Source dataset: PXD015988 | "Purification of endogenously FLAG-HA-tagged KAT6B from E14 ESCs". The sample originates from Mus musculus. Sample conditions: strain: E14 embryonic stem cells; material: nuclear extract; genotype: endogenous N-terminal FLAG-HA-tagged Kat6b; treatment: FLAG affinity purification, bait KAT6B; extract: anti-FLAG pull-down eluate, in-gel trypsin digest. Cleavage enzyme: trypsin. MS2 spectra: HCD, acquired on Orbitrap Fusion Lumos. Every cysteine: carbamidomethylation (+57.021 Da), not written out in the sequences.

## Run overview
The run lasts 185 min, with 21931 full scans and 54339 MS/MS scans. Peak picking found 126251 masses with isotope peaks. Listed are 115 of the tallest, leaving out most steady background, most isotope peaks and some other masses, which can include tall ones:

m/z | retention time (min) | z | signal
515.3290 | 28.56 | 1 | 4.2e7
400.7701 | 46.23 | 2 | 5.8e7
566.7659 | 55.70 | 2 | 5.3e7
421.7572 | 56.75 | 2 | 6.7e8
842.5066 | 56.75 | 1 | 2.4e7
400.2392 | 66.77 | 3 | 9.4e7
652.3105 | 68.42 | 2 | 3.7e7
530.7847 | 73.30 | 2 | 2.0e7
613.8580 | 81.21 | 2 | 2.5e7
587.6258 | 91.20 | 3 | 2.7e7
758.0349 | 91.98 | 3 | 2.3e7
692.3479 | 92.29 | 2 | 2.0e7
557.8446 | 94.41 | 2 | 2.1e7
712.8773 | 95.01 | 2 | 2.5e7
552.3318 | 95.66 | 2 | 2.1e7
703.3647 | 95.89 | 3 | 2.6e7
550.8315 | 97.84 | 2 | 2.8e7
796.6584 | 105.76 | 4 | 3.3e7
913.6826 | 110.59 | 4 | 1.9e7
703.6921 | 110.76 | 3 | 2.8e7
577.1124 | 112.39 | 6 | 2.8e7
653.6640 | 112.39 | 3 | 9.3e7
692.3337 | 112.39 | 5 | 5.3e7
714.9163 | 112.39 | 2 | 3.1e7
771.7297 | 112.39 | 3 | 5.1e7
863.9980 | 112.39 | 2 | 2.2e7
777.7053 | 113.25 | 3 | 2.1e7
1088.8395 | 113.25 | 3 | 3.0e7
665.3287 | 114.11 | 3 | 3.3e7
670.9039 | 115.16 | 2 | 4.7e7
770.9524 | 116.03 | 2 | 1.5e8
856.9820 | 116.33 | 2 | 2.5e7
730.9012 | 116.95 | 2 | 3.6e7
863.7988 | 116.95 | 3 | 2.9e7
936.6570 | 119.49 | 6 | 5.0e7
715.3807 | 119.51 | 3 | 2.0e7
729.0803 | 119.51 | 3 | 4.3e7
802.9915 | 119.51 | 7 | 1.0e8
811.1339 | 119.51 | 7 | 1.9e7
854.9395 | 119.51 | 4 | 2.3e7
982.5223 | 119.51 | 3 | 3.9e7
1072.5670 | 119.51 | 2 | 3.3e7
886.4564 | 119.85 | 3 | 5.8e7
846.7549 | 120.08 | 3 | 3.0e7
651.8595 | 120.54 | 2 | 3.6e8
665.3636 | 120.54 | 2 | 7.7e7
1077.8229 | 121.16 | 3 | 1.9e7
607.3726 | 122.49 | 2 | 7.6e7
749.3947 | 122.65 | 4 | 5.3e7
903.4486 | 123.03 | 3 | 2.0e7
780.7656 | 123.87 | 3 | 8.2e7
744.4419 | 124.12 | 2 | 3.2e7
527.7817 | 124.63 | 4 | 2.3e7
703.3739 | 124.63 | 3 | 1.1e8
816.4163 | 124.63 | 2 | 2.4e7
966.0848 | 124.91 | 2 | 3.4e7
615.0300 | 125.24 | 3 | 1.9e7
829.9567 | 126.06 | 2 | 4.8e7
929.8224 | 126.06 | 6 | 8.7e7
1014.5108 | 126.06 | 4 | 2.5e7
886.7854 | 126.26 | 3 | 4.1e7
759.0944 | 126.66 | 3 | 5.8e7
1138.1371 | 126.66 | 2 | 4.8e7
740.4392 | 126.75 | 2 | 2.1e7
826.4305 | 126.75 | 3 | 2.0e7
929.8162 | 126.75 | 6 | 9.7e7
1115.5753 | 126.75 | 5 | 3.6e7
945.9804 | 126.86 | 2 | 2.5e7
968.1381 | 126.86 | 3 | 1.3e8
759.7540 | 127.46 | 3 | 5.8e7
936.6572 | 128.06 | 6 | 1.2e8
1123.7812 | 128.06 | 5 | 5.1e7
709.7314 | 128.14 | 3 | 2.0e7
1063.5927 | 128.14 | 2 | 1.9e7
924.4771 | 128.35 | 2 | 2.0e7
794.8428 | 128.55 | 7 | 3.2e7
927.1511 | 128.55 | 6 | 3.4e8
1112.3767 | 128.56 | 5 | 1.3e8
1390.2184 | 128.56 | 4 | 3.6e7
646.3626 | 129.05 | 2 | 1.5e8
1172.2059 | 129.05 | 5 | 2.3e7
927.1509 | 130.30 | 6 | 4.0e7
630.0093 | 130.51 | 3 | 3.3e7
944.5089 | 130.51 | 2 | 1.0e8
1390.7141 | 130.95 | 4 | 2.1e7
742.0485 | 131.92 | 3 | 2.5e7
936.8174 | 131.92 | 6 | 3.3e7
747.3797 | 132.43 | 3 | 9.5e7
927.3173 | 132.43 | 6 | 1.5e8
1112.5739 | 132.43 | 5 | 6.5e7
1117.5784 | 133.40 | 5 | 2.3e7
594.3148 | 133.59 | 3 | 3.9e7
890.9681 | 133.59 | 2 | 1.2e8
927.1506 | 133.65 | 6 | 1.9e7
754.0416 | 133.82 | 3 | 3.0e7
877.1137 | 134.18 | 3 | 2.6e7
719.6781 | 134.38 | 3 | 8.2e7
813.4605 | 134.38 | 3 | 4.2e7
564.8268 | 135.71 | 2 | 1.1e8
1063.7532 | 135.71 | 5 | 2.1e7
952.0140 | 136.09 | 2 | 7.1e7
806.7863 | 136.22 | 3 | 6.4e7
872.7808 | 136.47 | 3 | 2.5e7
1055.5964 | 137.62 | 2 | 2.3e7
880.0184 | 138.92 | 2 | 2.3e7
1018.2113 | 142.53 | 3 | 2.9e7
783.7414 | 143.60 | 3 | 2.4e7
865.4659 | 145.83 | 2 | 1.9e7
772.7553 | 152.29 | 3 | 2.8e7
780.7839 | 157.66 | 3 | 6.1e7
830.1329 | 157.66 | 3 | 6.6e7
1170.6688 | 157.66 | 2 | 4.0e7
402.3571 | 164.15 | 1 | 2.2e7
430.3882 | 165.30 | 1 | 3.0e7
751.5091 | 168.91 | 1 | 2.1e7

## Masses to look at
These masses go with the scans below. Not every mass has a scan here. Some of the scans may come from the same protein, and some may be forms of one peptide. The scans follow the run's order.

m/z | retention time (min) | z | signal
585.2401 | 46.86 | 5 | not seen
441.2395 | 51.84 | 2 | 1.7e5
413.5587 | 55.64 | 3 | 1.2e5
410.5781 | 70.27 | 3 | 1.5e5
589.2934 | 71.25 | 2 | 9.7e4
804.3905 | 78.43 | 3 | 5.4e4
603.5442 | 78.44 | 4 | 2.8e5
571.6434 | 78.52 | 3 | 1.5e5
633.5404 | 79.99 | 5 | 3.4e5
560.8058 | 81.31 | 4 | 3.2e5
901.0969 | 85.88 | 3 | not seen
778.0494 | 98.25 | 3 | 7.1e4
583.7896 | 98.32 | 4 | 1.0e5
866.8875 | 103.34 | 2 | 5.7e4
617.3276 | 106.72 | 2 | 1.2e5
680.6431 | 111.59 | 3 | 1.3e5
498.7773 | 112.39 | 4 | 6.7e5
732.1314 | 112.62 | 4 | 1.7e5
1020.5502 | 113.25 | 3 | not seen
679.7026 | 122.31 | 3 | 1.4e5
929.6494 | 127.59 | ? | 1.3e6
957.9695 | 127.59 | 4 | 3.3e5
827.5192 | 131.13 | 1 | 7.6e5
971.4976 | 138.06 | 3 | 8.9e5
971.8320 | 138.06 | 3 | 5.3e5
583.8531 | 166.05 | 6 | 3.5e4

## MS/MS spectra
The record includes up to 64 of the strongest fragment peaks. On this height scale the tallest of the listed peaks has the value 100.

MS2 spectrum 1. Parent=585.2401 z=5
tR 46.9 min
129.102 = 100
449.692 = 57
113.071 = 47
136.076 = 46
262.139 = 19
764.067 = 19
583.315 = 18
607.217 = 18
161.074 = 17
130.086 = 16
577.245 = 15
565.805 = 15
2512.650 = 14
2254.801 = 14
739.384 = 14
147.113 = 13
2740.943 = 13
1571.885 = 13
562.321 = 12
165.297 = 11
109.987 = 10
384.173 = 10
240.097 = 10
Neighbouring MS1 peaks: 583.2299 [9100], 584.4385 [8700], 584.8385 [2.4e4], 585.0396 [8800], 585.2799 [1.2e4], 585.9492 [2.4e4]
Sequences that fit: no reliable match

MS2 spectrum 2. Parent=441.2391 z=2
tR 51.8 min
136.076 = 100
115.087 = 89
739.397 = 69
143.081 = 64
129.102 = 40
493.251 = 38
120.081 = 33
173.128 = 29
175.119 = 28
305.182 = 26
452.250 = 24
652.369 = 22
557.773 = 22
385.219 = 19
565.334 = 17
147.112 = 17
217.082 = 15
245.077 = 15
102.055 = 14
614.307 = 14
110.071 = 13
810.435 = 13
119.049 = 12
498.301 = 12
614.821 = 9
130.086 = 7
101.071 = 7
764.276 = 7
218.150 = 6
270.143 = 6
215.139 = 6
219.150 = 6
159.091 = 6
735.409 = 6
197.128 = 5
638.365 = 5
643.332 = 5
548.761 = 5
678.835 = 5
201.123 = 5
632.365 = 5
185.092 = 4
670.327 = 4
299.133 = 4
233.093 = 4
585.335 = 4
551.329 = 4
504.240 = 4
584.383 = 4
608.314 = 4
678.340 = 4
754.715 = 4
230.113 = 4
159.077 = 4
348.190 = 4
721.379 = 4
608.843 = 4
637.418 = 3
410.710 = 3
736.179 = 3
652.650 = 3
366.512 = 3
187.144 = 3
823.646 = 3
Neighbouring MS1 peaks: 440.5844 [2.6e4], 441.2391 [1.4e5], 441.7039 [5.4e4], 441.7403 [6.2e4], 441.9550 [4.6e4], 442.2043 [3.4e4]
Sequences that fit: {"AASSLFSAK": "99%"}
Protein: Nuclear pore complex protein Nup50 (Nup50, Q9JIH2)
Peak assignments:
m/z 147.112: y(1) +K
m/z 218.150: y(2) +A
m/z 305.182: y(3) +S
m/z 452.250: y(4) +F
m/z 565.334: y(5) +L
m/z 652.369: y(6) +S
m/z 739.397: y(7) +S
m/z 810.435: y(8) +A
m/z 143.081: b(2) +AA
m/z 230.113: b(3) +S
m/z 129.102: y(1)-18
m/z 130.086: y(1)-17
m/z 201.123: y(2)-17
m/z 299.133: b(4)-18
m/z 115.087: a(2)
m/z 159.077: int. AS
m/z 348.190: int. SLF
m/z 120.081: F immonium

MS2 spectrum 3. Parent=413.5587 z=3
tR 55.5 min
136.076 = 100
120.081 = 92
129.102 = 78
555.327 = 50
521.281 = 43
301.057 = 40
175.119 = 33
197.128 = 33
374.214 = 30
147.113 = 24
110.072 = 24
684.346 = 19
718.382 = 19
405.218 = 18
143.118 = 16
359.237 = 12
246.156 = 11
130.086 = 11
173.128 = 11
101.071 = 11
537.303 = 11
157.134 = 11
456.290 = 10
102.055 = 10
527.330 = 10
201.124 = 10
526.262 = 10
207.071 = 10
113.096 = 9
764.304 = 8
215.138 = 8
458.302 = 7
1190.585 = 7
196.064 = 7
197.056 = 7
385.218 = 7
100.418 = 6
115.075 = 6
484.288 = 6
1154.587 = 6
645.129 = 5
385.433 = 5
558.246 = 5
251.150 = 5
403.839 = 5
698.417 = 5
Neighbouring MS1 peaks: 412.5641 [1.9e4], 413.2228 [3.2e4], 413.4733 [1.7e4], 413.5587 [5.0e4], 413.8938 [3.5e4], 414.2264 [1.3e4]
Sequences that fit: {"IRDVAYFQAR": "99%"}
Protein: Anaphase-promoting complex subunit 5 (Anapc5, Q8BTZ4)
Peak assignments:
m/z 175.119: y(1) +R
m/z 246.156: y(2) +A
m/z 374.214: y(3) +Q
m/z 521.281: y(4) +F
m/z 684.346: y(5) +Y
m/z 385.218: b(3) +IRD
m/z 484.288: b(4) +V
m/z 555.327: b(5) +A
m/z 718.382: b(6) +Y
m/z 456.290: a(4)
m/z 527.330: a(5)
m/z 101.071: Q immonium
m/z 120.081: F immonium
m/z 136.076: Y immonium

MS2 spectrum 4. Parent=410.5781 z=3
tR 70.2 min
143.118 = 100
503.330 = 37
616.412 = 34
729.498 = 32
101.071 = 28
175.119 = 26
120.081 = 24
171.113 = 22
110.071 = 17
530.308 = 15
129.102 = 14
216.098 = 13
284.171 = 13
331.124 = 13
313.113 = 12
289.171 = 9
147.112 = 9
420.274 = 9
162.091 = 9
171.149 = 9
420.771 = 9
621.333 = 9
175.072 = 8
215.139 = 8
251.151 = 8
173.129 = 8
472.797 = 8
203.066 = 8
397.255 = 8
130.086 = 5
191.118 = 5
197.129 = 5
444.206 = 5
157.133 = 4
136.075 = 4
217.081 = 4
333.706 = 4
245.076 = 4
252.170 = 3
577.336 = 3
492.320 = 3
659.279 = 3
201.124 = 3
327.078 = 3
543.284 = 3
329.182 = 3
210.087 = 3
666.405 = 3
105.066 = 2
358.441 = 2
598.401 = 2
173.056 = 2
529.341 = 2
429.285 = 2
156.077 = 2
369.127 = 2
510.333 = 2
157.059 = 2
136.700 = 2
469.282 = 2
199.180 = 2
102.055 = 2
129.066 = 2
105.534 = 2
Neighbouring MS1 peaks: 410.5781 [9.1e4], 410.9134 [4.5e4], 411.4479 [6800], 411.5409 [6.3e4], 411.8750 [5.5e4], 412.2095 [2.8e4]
Sequences that fit: {"GLDSQLISLKR": "99%"}
Protein: REST corepressor 2 (Rcor2, Q8C796)
Peak assignments:
m/z 175.119: y(1) +R
m/z 503.330: y(4) +SLK
m/z 252.170: y(4)(2+)
m/z 616.412: y(5) +I
m/z 729.498: y(6) +L
m/z 429.285: y(7)(2+) +Q
m/z 472.797: y(8)(2+) +S
m/z 530.308: y(9)(2+) +D
m/z 171.113: b(2) +GL
m/z 598.401: y(5)-18
m/z 420.274: y(7)-18(2+)
m/z 420.771: y(7)-17(2+)
m/z 143.118: a(2)
m/z 173.129: int. IS-28
m/z 175.072: int. DS-28
m/z 201.124: int. IS
m/z 203.066: int. DS
m/z 216.098: int. SQ
m/z 313.113: int. DSQ-18
m/z 329.182: int. SQL
m/z 331.124: int. DSQ
m/z 444.206: int. LDSQ
m/z 101.071: Q immonium

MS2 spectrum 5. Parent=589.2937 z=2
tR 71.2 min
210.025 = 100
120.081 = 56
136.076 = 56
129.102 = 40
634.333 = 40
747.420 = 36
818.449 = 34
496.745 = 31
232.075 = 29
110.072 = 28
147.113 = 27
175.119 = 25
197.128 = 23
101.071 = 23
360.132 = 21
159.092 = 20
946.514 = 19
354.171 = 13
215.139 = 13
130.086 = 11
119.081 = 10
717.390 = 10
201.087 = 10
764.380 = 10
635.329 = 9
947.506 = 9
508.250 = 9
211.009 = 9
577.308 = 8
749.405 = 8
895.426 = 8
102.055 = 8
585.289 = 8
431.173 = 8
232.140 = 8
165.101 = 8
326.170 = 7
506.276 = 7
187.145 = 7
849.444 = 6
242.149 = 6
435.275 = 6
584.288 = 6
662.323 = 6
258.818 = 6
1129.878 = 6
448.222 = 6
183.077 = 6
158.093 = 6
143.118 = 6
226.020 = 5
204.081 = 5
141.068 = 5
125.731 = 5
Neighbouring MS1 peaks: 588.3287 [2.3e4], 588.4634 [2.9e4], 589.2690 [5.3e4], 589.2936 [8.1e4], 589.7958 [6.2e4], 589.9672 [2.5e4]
Sequences that fit: {"ACQALGAMLSR": "99%"}
Protein: Negative elongation factor D (Nelfcd, Q922L6)
Peak assignments:
m/z 175.119: y(1) +R
m/z 506.276: y(4) +MLS
m/z 577.308: y(5) +A
m/z 634.333: y(6) +G
m/z 747.420: y(7) +L
m/z 818.449: y(8) +A
m/z 946.514: y(9) +Q
m/z 232.075: b(2) +AC
m/z 360.132: b(3) +Q
m/z 431.173: b(4) +A
m/z 158.093: y(1)-17
m/z 204.081: a(2)
m/z 242.149: int. ALG
m/z 101.071: Q immonium

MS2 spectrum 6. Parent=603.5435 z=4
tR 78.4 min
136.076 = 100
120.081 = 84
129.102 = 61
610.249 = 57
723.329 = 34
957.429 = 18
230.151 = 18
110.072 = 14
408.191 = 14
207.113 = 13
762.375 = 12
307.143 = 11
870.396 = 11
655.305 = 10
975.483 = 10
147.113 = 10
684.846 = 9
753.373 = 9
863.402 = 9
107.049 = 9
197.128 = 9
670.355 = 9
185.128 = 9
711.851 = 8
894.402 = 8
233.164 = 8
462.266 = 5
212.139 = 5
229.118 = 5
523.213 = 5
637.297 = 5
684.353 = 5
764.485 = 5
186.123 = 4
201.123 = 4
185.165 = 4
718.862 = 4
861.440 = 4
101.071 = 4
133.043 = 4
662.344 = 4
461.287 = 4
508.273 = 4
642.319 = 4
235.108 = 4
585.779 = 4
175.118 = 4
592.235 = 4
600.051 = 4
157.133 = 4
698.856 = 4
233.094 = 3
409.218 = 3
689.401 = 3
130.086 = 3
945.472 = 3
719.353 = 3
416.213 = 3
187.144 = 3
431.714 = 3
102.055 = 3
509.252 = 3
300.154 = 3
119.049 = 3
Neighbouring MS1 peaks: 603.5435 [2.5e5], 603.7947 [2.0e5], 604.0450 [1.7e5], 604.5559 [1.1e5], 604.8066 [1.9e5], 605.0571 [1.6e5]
Sequences that fit: {"TKPLHLVEGDNYSSFISDTCK": "99%"}
Protein: Nucleus accumbens-associated protein 1 (Nacc1, Q7TSZ8)
Peak assignments:
m/z 147.113: y(1) +K
m/z 307.143: y(2) +C
m/z 408.191: y(3) +T
m/z 523.213: y(4) +D
m/z 610.249: y(5) +S
m/z 723.329: y(6) +I
m/z 870.396: y(7) +F
m/z 957.429: y(8) +S
m/z 230.151: b(2) +TK
m/z 684.353: b(12)(2+)
m/z 129.102: y(1)-18
m/z 130.086: y(1)-17
m/z 592.235: y(5)-18
m/z 212.139: b(2)-18
m/z 718.862: b(13)-18(2+)
m/z 719.353: b(13)-17(2+)
m/z 762.375: b(14)-18(2+)
m/z 201.123: int. IS
m/z 207.113: int. SF-28
m/z 229.118: int. VE
m/z 235.108: int. SF
m/z 461.287: int. PLHL
m/z 689.401: int. PLHLVE
m/z 102.055: E immonium
m/z 110.072: H immonium
m/z 120.081: F immonium
m/z 133.043: C(cam) immonium
m/z 136.076: Y immonium

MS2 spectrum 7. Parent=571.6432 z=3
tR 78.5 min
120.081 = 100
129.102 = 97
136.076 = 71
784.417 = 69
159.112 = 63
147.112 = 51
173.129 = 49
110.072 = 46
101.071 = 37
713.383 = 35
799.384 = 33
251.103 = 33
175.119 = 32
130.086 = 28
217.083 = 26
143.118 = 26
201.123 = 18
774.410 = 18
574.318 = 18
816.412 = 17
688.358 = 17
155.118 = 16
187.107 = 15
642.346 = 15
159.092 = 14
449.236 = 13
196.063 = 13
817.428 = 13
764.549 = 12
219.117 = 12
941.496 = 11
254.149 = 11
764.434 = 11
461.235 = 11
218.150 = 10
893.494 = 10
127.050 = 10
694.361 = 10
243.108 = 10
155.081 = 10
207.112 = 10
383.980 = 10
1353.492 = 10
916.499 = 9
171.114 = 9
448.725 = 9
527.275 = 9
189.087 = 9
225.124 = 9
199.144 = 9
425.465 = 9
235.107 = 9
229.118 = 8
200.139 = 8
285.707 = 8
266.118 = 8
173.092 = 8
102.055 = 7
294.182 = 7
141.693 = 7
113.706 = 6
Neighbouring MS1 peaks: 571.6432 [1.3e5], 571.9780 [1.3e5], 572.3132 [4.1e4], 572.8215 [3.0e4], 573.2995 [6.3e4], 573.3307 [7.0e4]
Sequences that fit: {"KAEALEAAIQNLNEAK": "99%"}
Protein: a variant or close relative of Anaphase-promoting complex subunit 5 (Anapc5, Q8BTZ4)
Peak assignments:
m/z 147.112: y(1) +K
m/z 218.150: y(2) +A
m/z 461.235: y(4) +NE
m/z 574.318: y(5) +L
m/z 688.358: y(6) +N
m/z 816.412: y(7) +Q
m/z 200.139: b(2) +KA
m/z 642.346: b(6)
m/z 713.383: b(7) +A
m/z 784.417: b(8) +A
m/z 129.102: y(1)-18
m/z 130.086: y(1)-17
m/z 201.123: y(2)-17
m/z 799.384: y(7)-17
m/z 101.071: Q immonium
m/z 102.055: E immonium

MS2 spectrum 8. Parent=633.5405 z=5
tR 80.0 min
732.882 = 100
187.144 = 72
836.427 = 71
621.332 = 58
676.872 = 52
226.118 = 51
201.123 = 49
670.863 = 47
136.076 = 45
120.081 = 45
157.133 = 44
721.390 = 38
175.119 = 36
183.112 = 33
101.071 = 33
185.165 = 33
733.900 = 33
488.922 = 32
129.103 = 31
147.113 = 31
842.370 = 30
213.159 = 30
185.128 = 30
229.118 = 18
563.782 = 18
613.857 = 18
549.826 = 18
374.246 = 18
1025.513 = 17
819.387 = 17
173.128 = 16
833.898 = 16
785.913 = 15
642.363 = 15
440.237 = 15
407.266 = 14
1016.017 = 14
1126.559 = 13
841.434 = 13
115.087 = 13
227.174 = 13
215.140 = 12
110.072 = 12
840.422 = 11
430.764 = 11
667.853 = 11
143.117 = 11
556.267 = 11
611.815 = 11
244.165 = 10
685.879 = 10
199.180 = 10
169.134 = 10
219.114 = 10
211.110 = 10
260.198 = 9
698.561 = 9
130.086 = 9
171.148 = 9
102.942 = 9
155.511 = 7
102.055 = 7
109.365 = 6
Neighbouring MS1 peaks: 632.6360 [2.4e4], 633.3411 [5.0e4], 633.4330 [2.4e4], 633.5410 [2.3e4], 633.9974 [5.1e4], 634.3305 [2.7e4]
Sequences that fit: {"AIASLHHLAALQGSLSQPQITGQGTLEHQR at M+1": "90%"}
Protein: Integrator complex subunit 10 (Ints10, Q8K2A7)
Peak assignments:
m/z 175.119: y(1) +R
m/z 440.237: y(3) +HQ
m/z 840.422: y(7)
m/z 1025.513: y(9) +GQ
m/z 1126.559: y(10) +T
m/z 563.782: y(10)(2+)
m/z 732.882: y(13)(2+) +PQI
m/z 488.922: y(13)(3+)
m/z 185.128: b(2) +AI
m/z 549.826: b(11)(2+)
m/z 613.857: b(12)(2+) +Q
m/z 642.363: b(13)(2+) +G
m/z 685.879: b(14)(2+) +S
m/z 611.815: y(11)-17(2+)
m/z 676.872: b(14)-18(2+)
m/z 733.900: b(15)-17(2+)
m/z 157.133: a(2)
m/z 101.071: Q immonium
m/z 102.055: E immonium
m/z 110.072: H immonium

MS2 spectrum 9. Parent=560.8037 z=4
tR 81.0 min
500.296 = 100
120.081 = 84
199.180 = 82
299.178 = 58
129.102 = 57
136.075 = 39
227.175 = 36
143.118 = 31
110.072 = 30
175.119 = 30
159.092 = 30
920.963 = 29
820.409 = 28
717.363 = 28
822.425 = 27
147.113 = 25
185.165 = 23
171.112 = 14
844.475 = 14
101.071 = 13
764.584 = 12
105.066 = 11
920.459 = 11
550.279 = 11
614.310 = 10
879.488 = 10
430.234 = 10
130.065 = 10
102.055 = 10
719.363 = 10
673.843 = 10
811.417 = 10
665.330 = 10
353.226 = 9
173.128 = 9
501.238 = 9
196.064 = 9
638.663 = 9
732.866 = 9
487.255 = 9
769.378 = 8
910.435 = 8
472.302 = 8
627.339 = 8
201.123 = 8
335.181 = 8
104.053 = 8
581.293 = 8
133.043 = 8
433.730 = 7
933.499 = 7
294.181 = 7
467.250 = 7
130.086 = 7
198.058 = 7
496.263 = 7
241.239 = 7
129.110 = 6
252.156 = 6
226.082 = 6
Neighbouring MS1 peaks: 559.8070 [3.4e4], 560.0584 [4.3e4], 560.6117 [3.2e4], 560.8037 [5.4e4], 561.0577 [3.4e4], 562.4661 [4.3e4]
Sequences that fit: {"RPVFPPLSGDQLLTGKEETR": "90%"}
Protein: RNA-binding protein PNO1 (Pno1, Q9CPS7)
Peak assignments:
m/z 175.119: y(1) +R
m/z 719.363: y(6)
m/z 820.409: y(7) +T
m/z 933.499: y(8) +L
m/z 467.250: y(8)(2+)
m/z 673.843: y(12)(2+)
m/z 717.363: y(13)(2+) +S
m/z 822.425: y(15)(2+) +PL
m/z 353.226: b(3) +RPV
m/z 500.296: b(4) +F
m/z 299.178: b(5)(2+) +P
m/z 665.330: y(12)-17(2+)
m/z 472.302: a(4)
m/z 101.071: Q immonium
m/z 102.055: E immonium
m/z 120.081: F immonium

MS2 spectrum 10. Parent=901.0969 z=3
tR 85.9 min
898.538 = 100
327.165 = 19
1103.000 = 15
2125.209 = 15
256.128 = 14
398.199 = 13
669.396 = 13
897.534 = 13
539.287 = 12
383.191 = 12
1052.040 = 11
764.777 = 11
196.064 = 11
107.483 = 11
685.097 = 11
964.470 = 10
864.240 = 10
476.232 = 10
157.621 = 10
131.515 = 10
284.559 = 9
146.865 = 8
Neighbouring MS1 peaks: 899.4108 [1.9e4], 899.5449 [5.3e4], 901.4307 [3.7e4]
Sequences that fit: {"[+42.0106]-AAAAAVGPGLGSGPGDSPEGPEADAPERR": "60%", "anything else": "40%"}
Protein: Vacuolar protein sorting-associated protein 51 homolog (Vps51, Q3UVL4), if the peptide is right
Peak assignments:
m/z 1103.000: y(23)(2+)
m/z 256.128: b(3) +[+42.0106]-AAA
m/z 327.165: b(4) +A
m/z 398.199: b(5) +A

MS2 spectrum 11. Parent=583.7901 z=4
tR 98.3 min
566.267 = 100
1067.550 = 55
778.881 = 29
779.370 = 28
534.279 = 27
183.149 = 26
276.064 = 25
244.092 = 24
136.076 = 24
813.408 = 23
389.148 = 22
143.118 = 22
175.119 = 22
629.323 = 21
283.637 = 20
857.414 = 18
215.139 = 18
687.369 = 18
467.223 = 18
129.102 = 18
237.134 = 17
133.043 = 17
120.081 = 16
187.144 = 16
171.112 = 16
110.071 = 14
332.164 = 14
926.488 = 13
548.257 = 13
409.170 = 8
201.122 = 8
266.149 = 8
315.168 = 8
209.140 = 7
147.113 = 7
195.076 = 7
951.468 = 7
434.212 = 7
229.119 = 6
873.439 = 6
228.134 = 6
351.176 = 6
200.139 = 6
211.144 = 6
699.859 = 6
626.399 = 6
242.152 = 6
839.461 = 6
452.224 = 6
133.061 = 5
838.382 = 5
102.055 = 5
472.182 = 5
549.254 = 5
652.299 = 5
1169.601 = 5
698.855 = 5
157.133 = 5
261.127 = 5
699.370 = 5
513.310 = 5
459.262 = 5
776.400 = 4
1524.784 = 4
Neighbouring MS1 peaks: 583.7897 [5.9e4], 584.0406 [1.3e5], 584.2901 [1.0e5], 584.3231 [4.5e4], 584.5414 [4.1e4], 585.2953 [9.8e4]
Sequences that fit: {"HVNTNPLCDLTPIFKDYER": "99%"}
Protein: Nuclear pore complex protein Nup50 (Nup50, Q9JIH2)
Peak assignments:
m/z 175.119: y(1) +R
m/z 467.223: y(3) +YE
m/z 857.414: y(6) +FKD
m/z 1067.550: y(8) +PI
m/z 534.279: y(8)(2+)
m/z 698.855: y(11)(2+) +DLT
m/z 237.134: b(2) +HV
m/z 351.176: b(3) +N
m/z 452.224: b(4) +T
m/z 566.267: b(5) +N
m/z 283.637: b(5)(2+)
m/z 332.164: b(6)(2+) +P
m/z 776.400: b(7) +L
m/z 434.212: b(4)-18
m/z 548.257: b(5)-18
m/z 209.140: a(2)
m/z 183.149: int. PL-28
m/z 187.144: int. LT-28
m/z 201.122: int. DL-28
m/z 211.144: int. PL
m/z 215.139: int. LT
m/z 229.119: int. DL
m/z 276.064: int. CD
m/z 315.168: int. VNT
m/z 389.148: int. LCD
m/z 459.262: int. TPIF
m/z 102.055: E immonium
m/z 110.071: H immonium
m/z 120.081: F immonium
m/z 133.043: C(cam) immonium
m/z 136.076: Y immonium

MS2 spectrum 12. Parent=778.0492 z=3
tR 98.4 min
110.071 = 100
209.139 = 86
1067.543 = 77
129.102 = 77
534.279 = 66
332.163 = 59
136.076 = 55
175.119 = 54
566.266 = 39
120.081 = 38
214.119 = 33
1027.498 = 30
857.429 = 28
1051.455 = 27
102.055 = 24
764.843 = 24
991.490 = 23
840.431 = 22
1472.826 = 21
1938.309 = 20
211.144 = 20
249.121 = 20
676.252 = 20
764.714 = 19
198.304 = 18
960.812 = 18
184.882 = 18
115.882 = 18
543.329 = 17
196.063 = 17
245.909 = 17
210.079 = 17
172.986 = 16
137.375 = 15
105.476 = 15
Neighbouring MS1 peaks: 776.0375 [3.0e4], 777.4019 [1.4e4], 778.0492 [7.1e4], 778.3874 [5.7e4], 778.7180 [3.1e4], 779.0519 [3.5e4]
The same neutral mass as scan 11, in a different charge state and at about the same time. Recurring here: that scan's b(5), b(6)(2+), y(1), y(8) and y(8)(2+).
Sequences that fit: {"HVNTNPLCDLTPIFKDYER": "90%"}
Protein: Nuclear pore complex protein Nup50 (Nup50, Q9JIH2)
Peak assignments:
m/z 175.119: y(1) +R
m/z 1067.543: y(8)
m/z 534.279: y(8)(2+)
m/z 991.490: y(16)(2+)
m/z 566.266: b(5)
m/z 332.163: b(6)(2+) +P
m/z 1051.455: b(9) +LCD
m/z 209.139: a(2)
m/z 211.144: int. PL
m/z 214.119: int. VN
m/z 102.055: E immonium
m/z 110.071: H immonium
m/z 120.081: F immonium
m/z 136.076: Y immonium

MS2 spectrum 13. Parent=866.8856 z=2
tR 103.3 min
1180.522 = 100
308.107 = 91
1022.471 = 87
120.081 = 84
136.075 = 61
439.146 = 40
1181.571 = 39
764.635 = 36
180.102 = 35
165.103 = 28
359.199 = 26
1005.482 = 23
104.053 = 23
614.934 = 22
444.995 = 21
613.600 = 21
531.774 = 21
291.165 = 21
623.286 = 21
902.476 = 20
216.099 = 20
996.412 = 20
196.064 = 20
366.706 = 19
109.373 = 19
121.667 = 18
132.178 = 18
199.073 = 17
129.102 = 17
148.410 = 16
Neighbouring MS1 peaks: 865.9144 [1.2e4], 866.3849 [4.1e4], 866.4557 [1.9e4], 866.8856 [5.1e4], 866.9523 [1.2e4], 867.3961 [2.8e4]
Sequences that fit: not identified

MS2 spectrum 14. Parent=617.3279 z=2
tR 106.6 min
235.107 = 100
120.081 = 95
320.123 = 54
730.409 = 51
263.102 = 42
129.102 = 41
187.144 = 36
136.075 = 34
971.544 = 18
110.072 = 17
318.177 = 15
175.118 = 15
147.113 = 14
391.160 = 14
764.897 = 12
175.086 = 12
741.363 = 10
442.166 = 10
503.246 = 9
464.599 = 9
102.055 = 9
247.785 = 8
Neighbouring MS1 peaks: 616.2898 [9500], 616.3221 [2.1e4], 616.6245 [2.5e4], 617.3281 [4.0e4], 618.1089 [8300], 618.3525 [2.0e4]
Sequences that fit: {"DFGAIAEVIGNK": "99%"}
Protein: REST corepressor 2 (Rcor2, Q8C796)
Peak assignments:
m/z 147.113: y(1) +K
m/z 318.177: y(3) +GN
m/z 730.409: y(7)
m/z 971.544: y(10) +GAI
m/z 263.102: b(2) +DF
m/z 320.123: b(3) +G
m/z 391.160: b(4) +A
m/z 129.102: y(1)-18
m/z 235.107: a(2)
m/z 102.055: E immonium
m/z 120.081: F immonium

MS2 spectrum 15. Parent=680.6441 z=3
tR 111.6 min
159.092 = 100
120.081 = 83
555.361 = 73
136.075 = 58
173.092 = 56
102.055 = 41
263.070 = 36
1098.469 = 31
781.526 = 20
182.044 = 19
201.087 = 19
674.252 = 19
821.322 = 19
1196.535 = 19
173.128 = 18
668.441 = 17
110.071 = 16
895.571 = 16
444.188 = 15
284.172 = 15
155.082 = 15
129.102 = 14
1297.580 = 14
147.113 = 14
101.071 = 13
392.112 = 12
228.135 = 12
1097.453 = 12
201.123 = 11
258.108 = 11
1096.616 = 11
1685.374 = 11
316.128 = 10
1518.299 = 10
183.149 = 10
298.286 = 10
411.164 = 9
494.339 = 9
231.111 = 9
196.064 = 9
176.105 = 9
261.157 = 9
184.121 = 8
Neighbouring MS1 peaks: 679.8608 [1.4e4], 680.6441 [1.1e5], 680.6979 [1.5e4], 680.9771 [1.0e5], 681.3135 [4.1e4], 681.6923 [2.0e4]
Sequences that fit: {"AEWEQVTVYLFCDDHK": "99%"}
Protein: Ribosomal biogenesis protein LAS1L (Las1l, A2BE28)
Peak assignments:
m/z 147.113: y(1) +K
m/z 284.172: y(2) +H
m/z 674.252: y(5) +CDD
m/z 821.322: y(6) +F
m/z 411.164: y(6)(2+)
m/z 1097.453: y(8) +YL
m/z 1196.535: y(9) +V
m/z 1297.580: y(10) +T
m/z 201.087: b(2) +AE
m/z 129.102: y(1)-18
m/z 173.092: a(2)
m/z 173.128: int. VT-28
m/z 201.123: int. VT
m/z 228.135: int. QV
m/z 258.108: int. EQ
m/z 261.157: int. LF
m/z 316.128: int. EW
m/z 444.188: int. WEQ
m/z 101.071: Q immonium
m/z 102.055: E immonium
m/z 110.071: H immonium
m/z 120.081: F immonium
m/z 136.075: Y immonium
m/z 159.092: W immonium

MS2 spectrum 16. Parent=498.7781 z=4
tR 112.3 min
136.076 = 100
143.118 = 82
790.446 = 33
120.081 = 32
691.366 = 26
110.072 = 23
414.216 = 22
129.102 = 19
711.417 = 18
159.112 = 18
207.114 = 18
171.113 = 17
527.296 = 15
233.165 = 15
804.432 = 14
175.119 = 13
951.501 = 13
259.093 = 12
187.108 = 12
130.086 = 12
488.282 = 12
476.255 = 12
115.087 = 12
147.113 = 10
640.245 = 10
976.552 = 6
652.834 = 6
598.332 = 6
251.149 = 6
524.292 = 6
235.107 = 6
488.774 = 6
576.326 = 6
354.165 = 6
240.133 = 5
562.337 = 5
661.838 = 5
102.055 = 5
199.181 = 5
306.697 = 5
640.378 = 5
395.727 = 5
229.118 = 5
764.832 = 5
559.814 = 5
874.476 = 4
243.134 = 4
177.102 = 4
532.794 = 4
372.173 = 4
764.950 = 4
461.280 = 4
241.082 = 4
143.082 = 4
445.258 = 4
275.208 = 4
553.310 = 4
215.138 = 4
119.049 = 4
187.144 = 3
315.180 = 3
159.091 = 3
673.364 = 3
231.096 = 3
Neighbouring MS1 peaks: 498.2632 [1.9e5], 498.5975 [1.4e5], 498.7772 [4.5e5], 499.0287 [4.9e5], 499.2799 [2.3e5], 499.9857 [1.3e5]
Sequences that fit: {"YIHILAYAASVVETWKK": "99%"}
Protein: Negative elongation factor D (Nelfcd, Q922L6)
Peak assignments:
m/z 147.113: y(1) +K
m/z 275.208: y(2) +K
m/z 461.280: y(3) +W
m/z 562.337: y(4) +T
m/z 691.366: y(5) +E
m/z 790.446: y(6) +V
m/z 395.727: y(6)(2+)
m/z 445.258: y(7)(2+) +V
m/z 976.552: y(8) +S
m/z 488.774: y(8)(2+)
m/z 524.292: y(9)(2+) +A
m/z 559.814: y(10)(2+) +A
m/z 414.216: b(3) +YIH
m/z 527.296: b(4) +I
m/z 640.378: b(5) +L
m/z 711.417: b(6) +A
m/z 874.476: b(7) +Y
m/z 129.102: y(1)-18
m/z 130.086: y(1)-17
m/z 673.364: y(5)-18
m/z 115.087: int. AA-28
m/z 143.082: int. AA
m/z 159.112: int. SV-28
m/z 187.108: int. SV
m/z 207.114: int. AY-28
m/z 229.118: int. VE
m/z 231.096: int. ET
m/z 235.107: int. AY
m/z 251.149: int. IH
m/z 315.180: int. WK
m/z 102.055: E immonium
m/z 110.072: H immonium
m/z 136.076: Y immonium
m/z 159.091: W immonium

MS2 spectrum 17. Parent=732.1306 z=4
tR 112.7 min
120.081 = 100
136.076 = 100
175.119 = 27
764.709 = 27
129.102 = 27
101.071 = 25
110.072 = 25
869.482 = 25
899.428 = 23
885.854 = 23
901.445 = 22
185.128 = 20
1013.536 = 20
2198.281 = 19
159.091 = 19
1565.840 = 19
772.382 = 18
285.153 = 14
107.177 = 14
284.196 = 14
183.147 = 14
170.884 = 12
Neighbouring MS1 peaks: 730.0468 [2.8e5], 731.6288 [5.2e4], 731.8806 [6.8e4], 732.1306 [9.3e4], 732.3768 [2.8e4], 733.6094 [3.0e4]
Sequences that fit: unassigned

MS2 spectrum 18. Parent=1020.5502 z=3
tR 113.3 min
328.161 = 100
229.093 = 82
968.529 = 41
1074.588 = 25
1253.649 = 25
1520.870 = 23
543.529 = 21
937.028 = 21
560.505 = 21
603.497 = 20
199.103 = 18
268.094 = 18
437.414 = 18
Sequences that fit: {"NNVLIVCVPN[+0.9840]PPLDEKQPTLPATM[+15.9949]LIR": "45%", "NNVLIVCVPNPPLDEKQPTLPATM[+15.9949]LIR at M+1": "15%", "anything else": "40%"}
Deamidation and a 13C precursor both add about 1 Da.
Protein: Nuclear pore complex protein Nup50 (Nup50, Q9JIH2), if the peptide is right
Peak assignments, assuming the first:
m/z 968.529: y(17)(2+)
m/z 1253.649: y(22)(2+)
m/z 229.093: b(2) +NN
m/z 328.161: b(3) +V

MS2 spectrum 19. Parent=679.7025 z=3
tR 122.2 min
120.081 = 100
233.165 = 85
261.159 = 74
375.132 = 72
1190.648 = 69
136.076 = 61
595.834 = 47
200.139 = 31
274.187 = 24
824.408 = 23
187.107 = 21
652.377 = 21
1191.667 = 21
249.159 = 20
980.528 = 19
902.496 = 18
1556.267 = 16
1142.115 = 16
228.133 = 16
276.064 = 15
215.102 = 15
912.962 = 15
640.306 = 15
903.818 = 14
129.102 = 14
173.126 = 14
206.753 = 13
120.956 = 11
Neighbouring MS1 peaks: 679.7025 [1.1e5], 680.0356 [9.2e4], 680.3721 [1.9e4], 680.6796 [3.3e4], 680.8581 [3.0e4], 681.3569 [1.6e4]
Sequences that fit: {"LFVCDVLPLIINNHDVR": "90%"}
Protein: Integrator complex subunit 10 (Ints10, Q8K2A7)
Peak assignments:
m/z 274.187: y(2) +VR
m/z 980.528: y(8)
m/z 595.834: y(10)(2+) +PL
m/z 652.377: y(11)(2+) +L
m/z 261.159: b(2) +LF
m/z 233.165: a(2)
m/z 187.107: int. DV-28
m/z 200.139: int. IN-28
m/z 215.102: int. DV
m/z 228.133: int. IN
m/z 276.064: int. CD
m/z 375.132: int. VCD
m/z 120.081: F immonium

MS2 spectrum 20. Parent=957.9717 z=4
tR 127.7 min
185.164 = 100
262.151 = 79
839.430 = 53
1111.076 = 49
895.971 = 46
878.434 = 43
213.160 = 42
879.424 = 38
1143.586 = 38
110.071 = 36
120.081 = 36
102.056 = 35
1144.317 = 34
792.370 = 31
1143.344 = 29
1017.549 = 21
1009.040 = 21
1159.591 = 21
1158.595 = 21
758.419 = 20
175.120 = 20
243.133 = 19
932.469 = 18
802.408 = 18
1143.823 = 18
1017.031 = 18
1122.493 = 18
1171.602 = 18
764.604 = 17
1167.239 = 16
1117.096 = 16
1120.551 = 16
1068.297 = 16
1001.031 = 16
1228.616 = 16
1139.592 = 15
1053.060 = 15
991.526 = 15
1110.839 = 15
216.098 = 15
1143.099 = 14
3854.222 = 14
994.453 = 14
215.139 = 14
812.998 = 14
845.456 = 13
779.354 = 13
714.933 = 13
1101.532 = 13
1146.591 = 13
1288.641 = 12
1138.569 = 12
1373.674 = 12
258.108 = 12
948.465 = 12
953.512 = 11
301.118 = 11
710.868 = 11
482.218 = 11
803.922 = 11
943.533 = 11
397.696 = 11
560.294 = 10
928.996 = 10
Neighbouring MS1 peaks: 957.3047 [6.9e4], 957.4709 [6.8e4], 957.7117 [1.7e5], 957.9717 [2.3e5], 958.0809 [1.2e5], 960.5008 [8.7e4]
Sequences that fit: {"RFPETVVQHGVGLGEALLEAETIEEQDSPVNCFR at M+2": "90%"}
Protein: Integrator complex subunit 10 (Ints10, Q8K2A7)
Peak assignments:
m/z 175.120: y(1) +R
m/z 482.218: y(3) +CF
m/z 792.370: y(6) +PVN
m/z 879.424: y(7) +S
m/z 994.453: y(8) +D
m/z 1122.493: y(9) +Q
m/z 803.922: b(15)(2+)
m/z 839.430: b(16)(2+) +A
m/z 895.971: b(17)(2+) +L
m/z 1017.031: b(19)(2+) +LE
m/z 1117.096: b(21)(2+) +AE
m/z 943.533: b(18)-18(2+)
m/z 1158.595: b(22)-18(2+)
m/z 258.108: int. GEA
m/z 102.056: E immonium
m/z 110.071: H immonium
m/z 120.081: F immonium

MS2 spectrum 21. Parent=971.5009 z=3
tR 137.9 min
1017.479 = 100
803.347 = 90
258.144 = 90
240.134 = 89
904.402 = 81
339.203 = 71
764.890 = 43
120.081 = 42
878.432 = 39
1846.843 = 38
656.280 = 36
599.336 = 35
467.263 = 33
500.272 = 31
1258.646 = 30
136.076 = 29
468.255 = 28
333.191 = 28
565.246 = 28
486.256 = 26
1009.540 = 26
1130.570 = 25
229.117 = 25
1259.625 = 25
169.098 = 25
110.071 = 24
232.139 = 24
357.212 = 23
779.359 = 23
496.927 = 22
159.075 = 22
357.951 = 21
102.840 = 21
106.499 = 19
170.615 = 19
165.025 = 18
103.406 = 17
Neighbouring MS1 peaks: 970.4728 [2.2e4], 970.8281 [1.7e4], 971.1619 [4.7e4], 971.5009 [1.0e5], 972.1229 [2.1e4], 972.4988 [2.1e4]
Sequences that fit: {"SAVVELPAAVQPQSFQQILTFCYTGR at M+2": "95%"}
Protein: Nucleus accumbens-associated protein 1 (Nacc1, Q7TSZ8)
Peak assignments:
m/z 232.139: y(2) +GR
m/z 333.191: y(3) +T
m/z 656.280: y(5) +CY
m/z 803.347: y(6) +F
m/z 904.402: y(7) +T
m/z 1017.479: y(8) +L
m/z 1130.570: y(9) +I
m/z 159.075: b(2) +SA
m/z 258.144: b(3) +V
m/z 357.212: b(4) +V
m/z 486.256: b(5) +E
m/z 599.336: b(6) +L
m/z 240.134: b(3)-18
m/z 339.203: b(4)-18
m/z 169.098: int. PA
m/z 229.117: int. VE
m/z 467.263: int. PAAVQ
m/z 120.081: F immonium
m/z 136.076: Y immonium

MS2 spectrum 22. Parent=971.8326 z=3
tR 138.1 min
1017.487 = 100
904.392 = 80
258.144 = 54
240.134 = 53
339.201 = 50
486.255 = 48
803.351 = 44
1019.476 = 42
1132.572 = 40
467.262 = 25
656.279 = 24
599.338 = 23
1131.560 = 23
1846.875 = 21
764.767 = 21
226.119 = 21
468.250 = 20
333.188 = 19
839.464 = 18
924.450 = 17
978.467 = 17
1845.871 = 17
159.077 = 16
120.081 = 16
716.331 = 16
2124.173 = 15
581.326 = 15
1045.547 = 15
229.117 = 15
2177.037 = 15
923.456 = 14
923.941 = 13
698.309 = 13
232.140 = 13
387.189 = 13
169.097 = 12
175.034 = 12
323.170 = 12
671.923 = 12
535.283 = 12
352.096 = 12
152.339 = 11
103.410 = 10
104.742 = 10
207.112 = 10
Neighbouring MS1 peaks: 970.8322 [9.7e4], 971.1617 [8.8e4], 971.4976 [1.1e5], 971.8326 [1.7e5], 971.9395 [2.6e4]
Sequences that fit: {"SAVVELPAAVQPQSFQQILTFCYTGR at M+3": "75%", "SAVVELPAAVQPQSFQ[+0.9840]QILTFCYTGR at M+2": "5%", "SAVVELPAAVQPQ[+0.9840]SFQQILTFCYTGR at M+2": "5%", "anything else": "15%"}
Deamidation and a 13C precursor both add about 1 Da.
Protein: Nucleus accumbens-associated protein 1 (Nacc1, Q7TSZ8)
Peak assignments, assuming the first:
m/z 232.140: y(2) +GR
m/z 333.188: y(3) +T
m/z 656.279: y(5) +CY
m/z 803.351: y(6) +F
m/z 904.392: y(7) +T
m/z 1017.487: y(8) +L
m/z 1845.871: y(15)
m/z 923.456: y(15)(2+)
m/z 159.077: b(2) +SA
m/z 258.144: b(3) +V
m/z 486.255: b(5) +VE
m/z 599.338: b(6) +L
m/z 978.467: y(16)-18(2+)
m/z 240.134: b(3)-18
m/z 339.201: b(4)-18
m/z 468.250: b(5)-18
m/z 581.326: b(6)-18
m/z 169.097: int. PA
m/z 226.119: int. QP
m/z 229.117: int. VE
m/z 467.262: int. PAAVQ
m/z 716.331: int. PQSFQQ
m/z 120.081: F immonium
m/z 1846.875: y(15) M+1

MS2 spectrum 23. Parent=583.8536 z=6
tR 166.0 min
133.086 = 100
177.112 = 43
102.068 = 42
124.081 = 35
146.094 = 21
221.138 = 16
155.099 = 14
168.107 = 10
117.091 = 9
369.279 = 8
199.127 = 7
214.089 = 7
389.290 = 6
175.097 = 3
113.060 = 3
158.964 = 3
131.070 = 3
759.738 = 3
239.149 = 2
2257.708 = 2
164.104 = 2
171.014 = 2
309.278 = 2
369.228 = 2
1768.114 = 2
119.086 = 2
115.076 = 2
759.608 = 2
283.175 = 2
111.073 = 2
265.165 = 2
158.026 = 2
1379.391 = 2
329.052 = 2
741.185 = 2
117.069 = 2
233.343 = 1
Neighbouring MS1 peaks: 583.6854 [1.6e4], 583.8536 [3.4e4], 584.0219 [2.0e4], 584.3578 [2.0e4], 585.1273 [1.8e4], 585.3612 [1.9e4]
Sequences that fit: not identified

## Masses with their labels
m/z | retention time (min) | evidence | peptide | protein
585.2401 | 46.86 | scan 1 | unassigned | -
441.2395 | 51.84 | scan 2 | AASSLFSAK | Nup50
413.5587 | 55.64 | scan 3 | IRDVAYFQAR | Anapc5
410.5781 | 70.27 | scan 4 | GLDSQLISLKR | Rcor2
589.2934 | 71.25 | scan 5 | ACQALGAMLSR | Nelfcd
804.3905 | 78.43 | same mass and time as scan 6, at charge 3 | TKPLHLVEGDNYSSFISDTCK | Nacc1
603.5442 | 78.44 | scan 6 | TKPLHLVEGDNYSSFISDTCK | Nacc1
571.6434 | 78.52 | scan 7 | KAEALEAAIQNLNEAK | a variant or close relative of Anapc5
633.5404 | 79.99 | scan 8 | AIASLHHLAALQGSLSQPQITGQGTLEHQR at M+1 | Ints10
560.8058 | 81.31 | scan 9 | RPVFPPLSGDQLLTGKEETR | Pno1
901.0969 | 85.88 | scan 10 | [+42.0106]-AAAAAVGPGLGSGPGDSPEGPEADAPERR (uncertain) | Vps51, if the peptide is right
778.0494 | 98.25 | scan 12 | HVNTNPLCDLTPIFKDYER | Nup50
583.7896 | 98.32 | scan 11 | HVNTNPLCDLTPIFKDYER | Nup50
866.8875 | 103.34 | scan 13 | unassigned | -
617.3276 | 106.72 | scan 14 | DFGAIAEVIGNK | Rcor2
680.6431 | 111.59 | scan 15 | AEWEQVTVYLFCDDHK | Las1l
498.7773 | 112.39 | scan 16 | YIHILAYAASVVETWKK | Nelfcd
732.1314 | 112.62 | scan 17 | unassigned | -
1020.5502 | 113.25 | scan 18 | NNVLIVCVPN[+0.9840]PPLDEKQPTLPATM[+15.9949]LIR (only a guess) | Nup50, if the peptide is right
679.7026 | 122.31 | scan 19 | LFVCDVLPLIINNHDVR | Ints10
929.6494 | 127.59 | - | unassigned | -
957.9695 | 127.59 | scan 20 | RFPETVVQHGVGLGEALLEAETIEEQDSPVNCFR at M+2 | Ints10
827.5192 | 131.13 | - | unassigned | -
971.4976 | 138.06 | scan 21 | SAVVELPAAVQPQSFQQILTFCYTGR at M+2 | Nacc1
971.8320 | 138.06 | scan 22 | SAVVELPAAVQPQSFQQILTFCYTGR at M+3 (uncertain) | Nacc1
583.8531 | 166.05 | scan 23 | unassigned | -

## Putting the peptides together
- Scans 2, 11 and 12: 2 peptides of Nuclear pore complex protein Nup50 (Nup50, Q9JIH2). These scans cover residues 173-191 and 310-318 of its 466 residues. Scan 18 may belong here too.
- Scans 3 and 7: 2 peptides of Anaphase-promoting complex subunit 5 (Anapc5, Q8BTZ4) or of its close relatives.
- Scans 4 and 14: 2 peptides of REST corepressor 2 (Rcor2, Q8C796). These scans cover residues 286-296 and 350-361 of its 523 residues.
- Scans 5 and 16: 2 peptides of Negative elongation factor D (Nelfcd, Q922L6). These scans cover residues 293-303 and 357-373 of its 591 residues.
- Scans 6, 21 and 22: 2 peptides of Nucleus accumbens-associated protein 1 (Nacc1, Q7TSZ8). These scans cover residues 64-89 and 465-485 of its 514 residues.
- Scans 8, 19 and 20: 3 peptides of Integrator complex subunit 10 (Ints10, Q8K2A7). These scans cover residues 138-171, 173-189 and 465-494 of its 710 residues.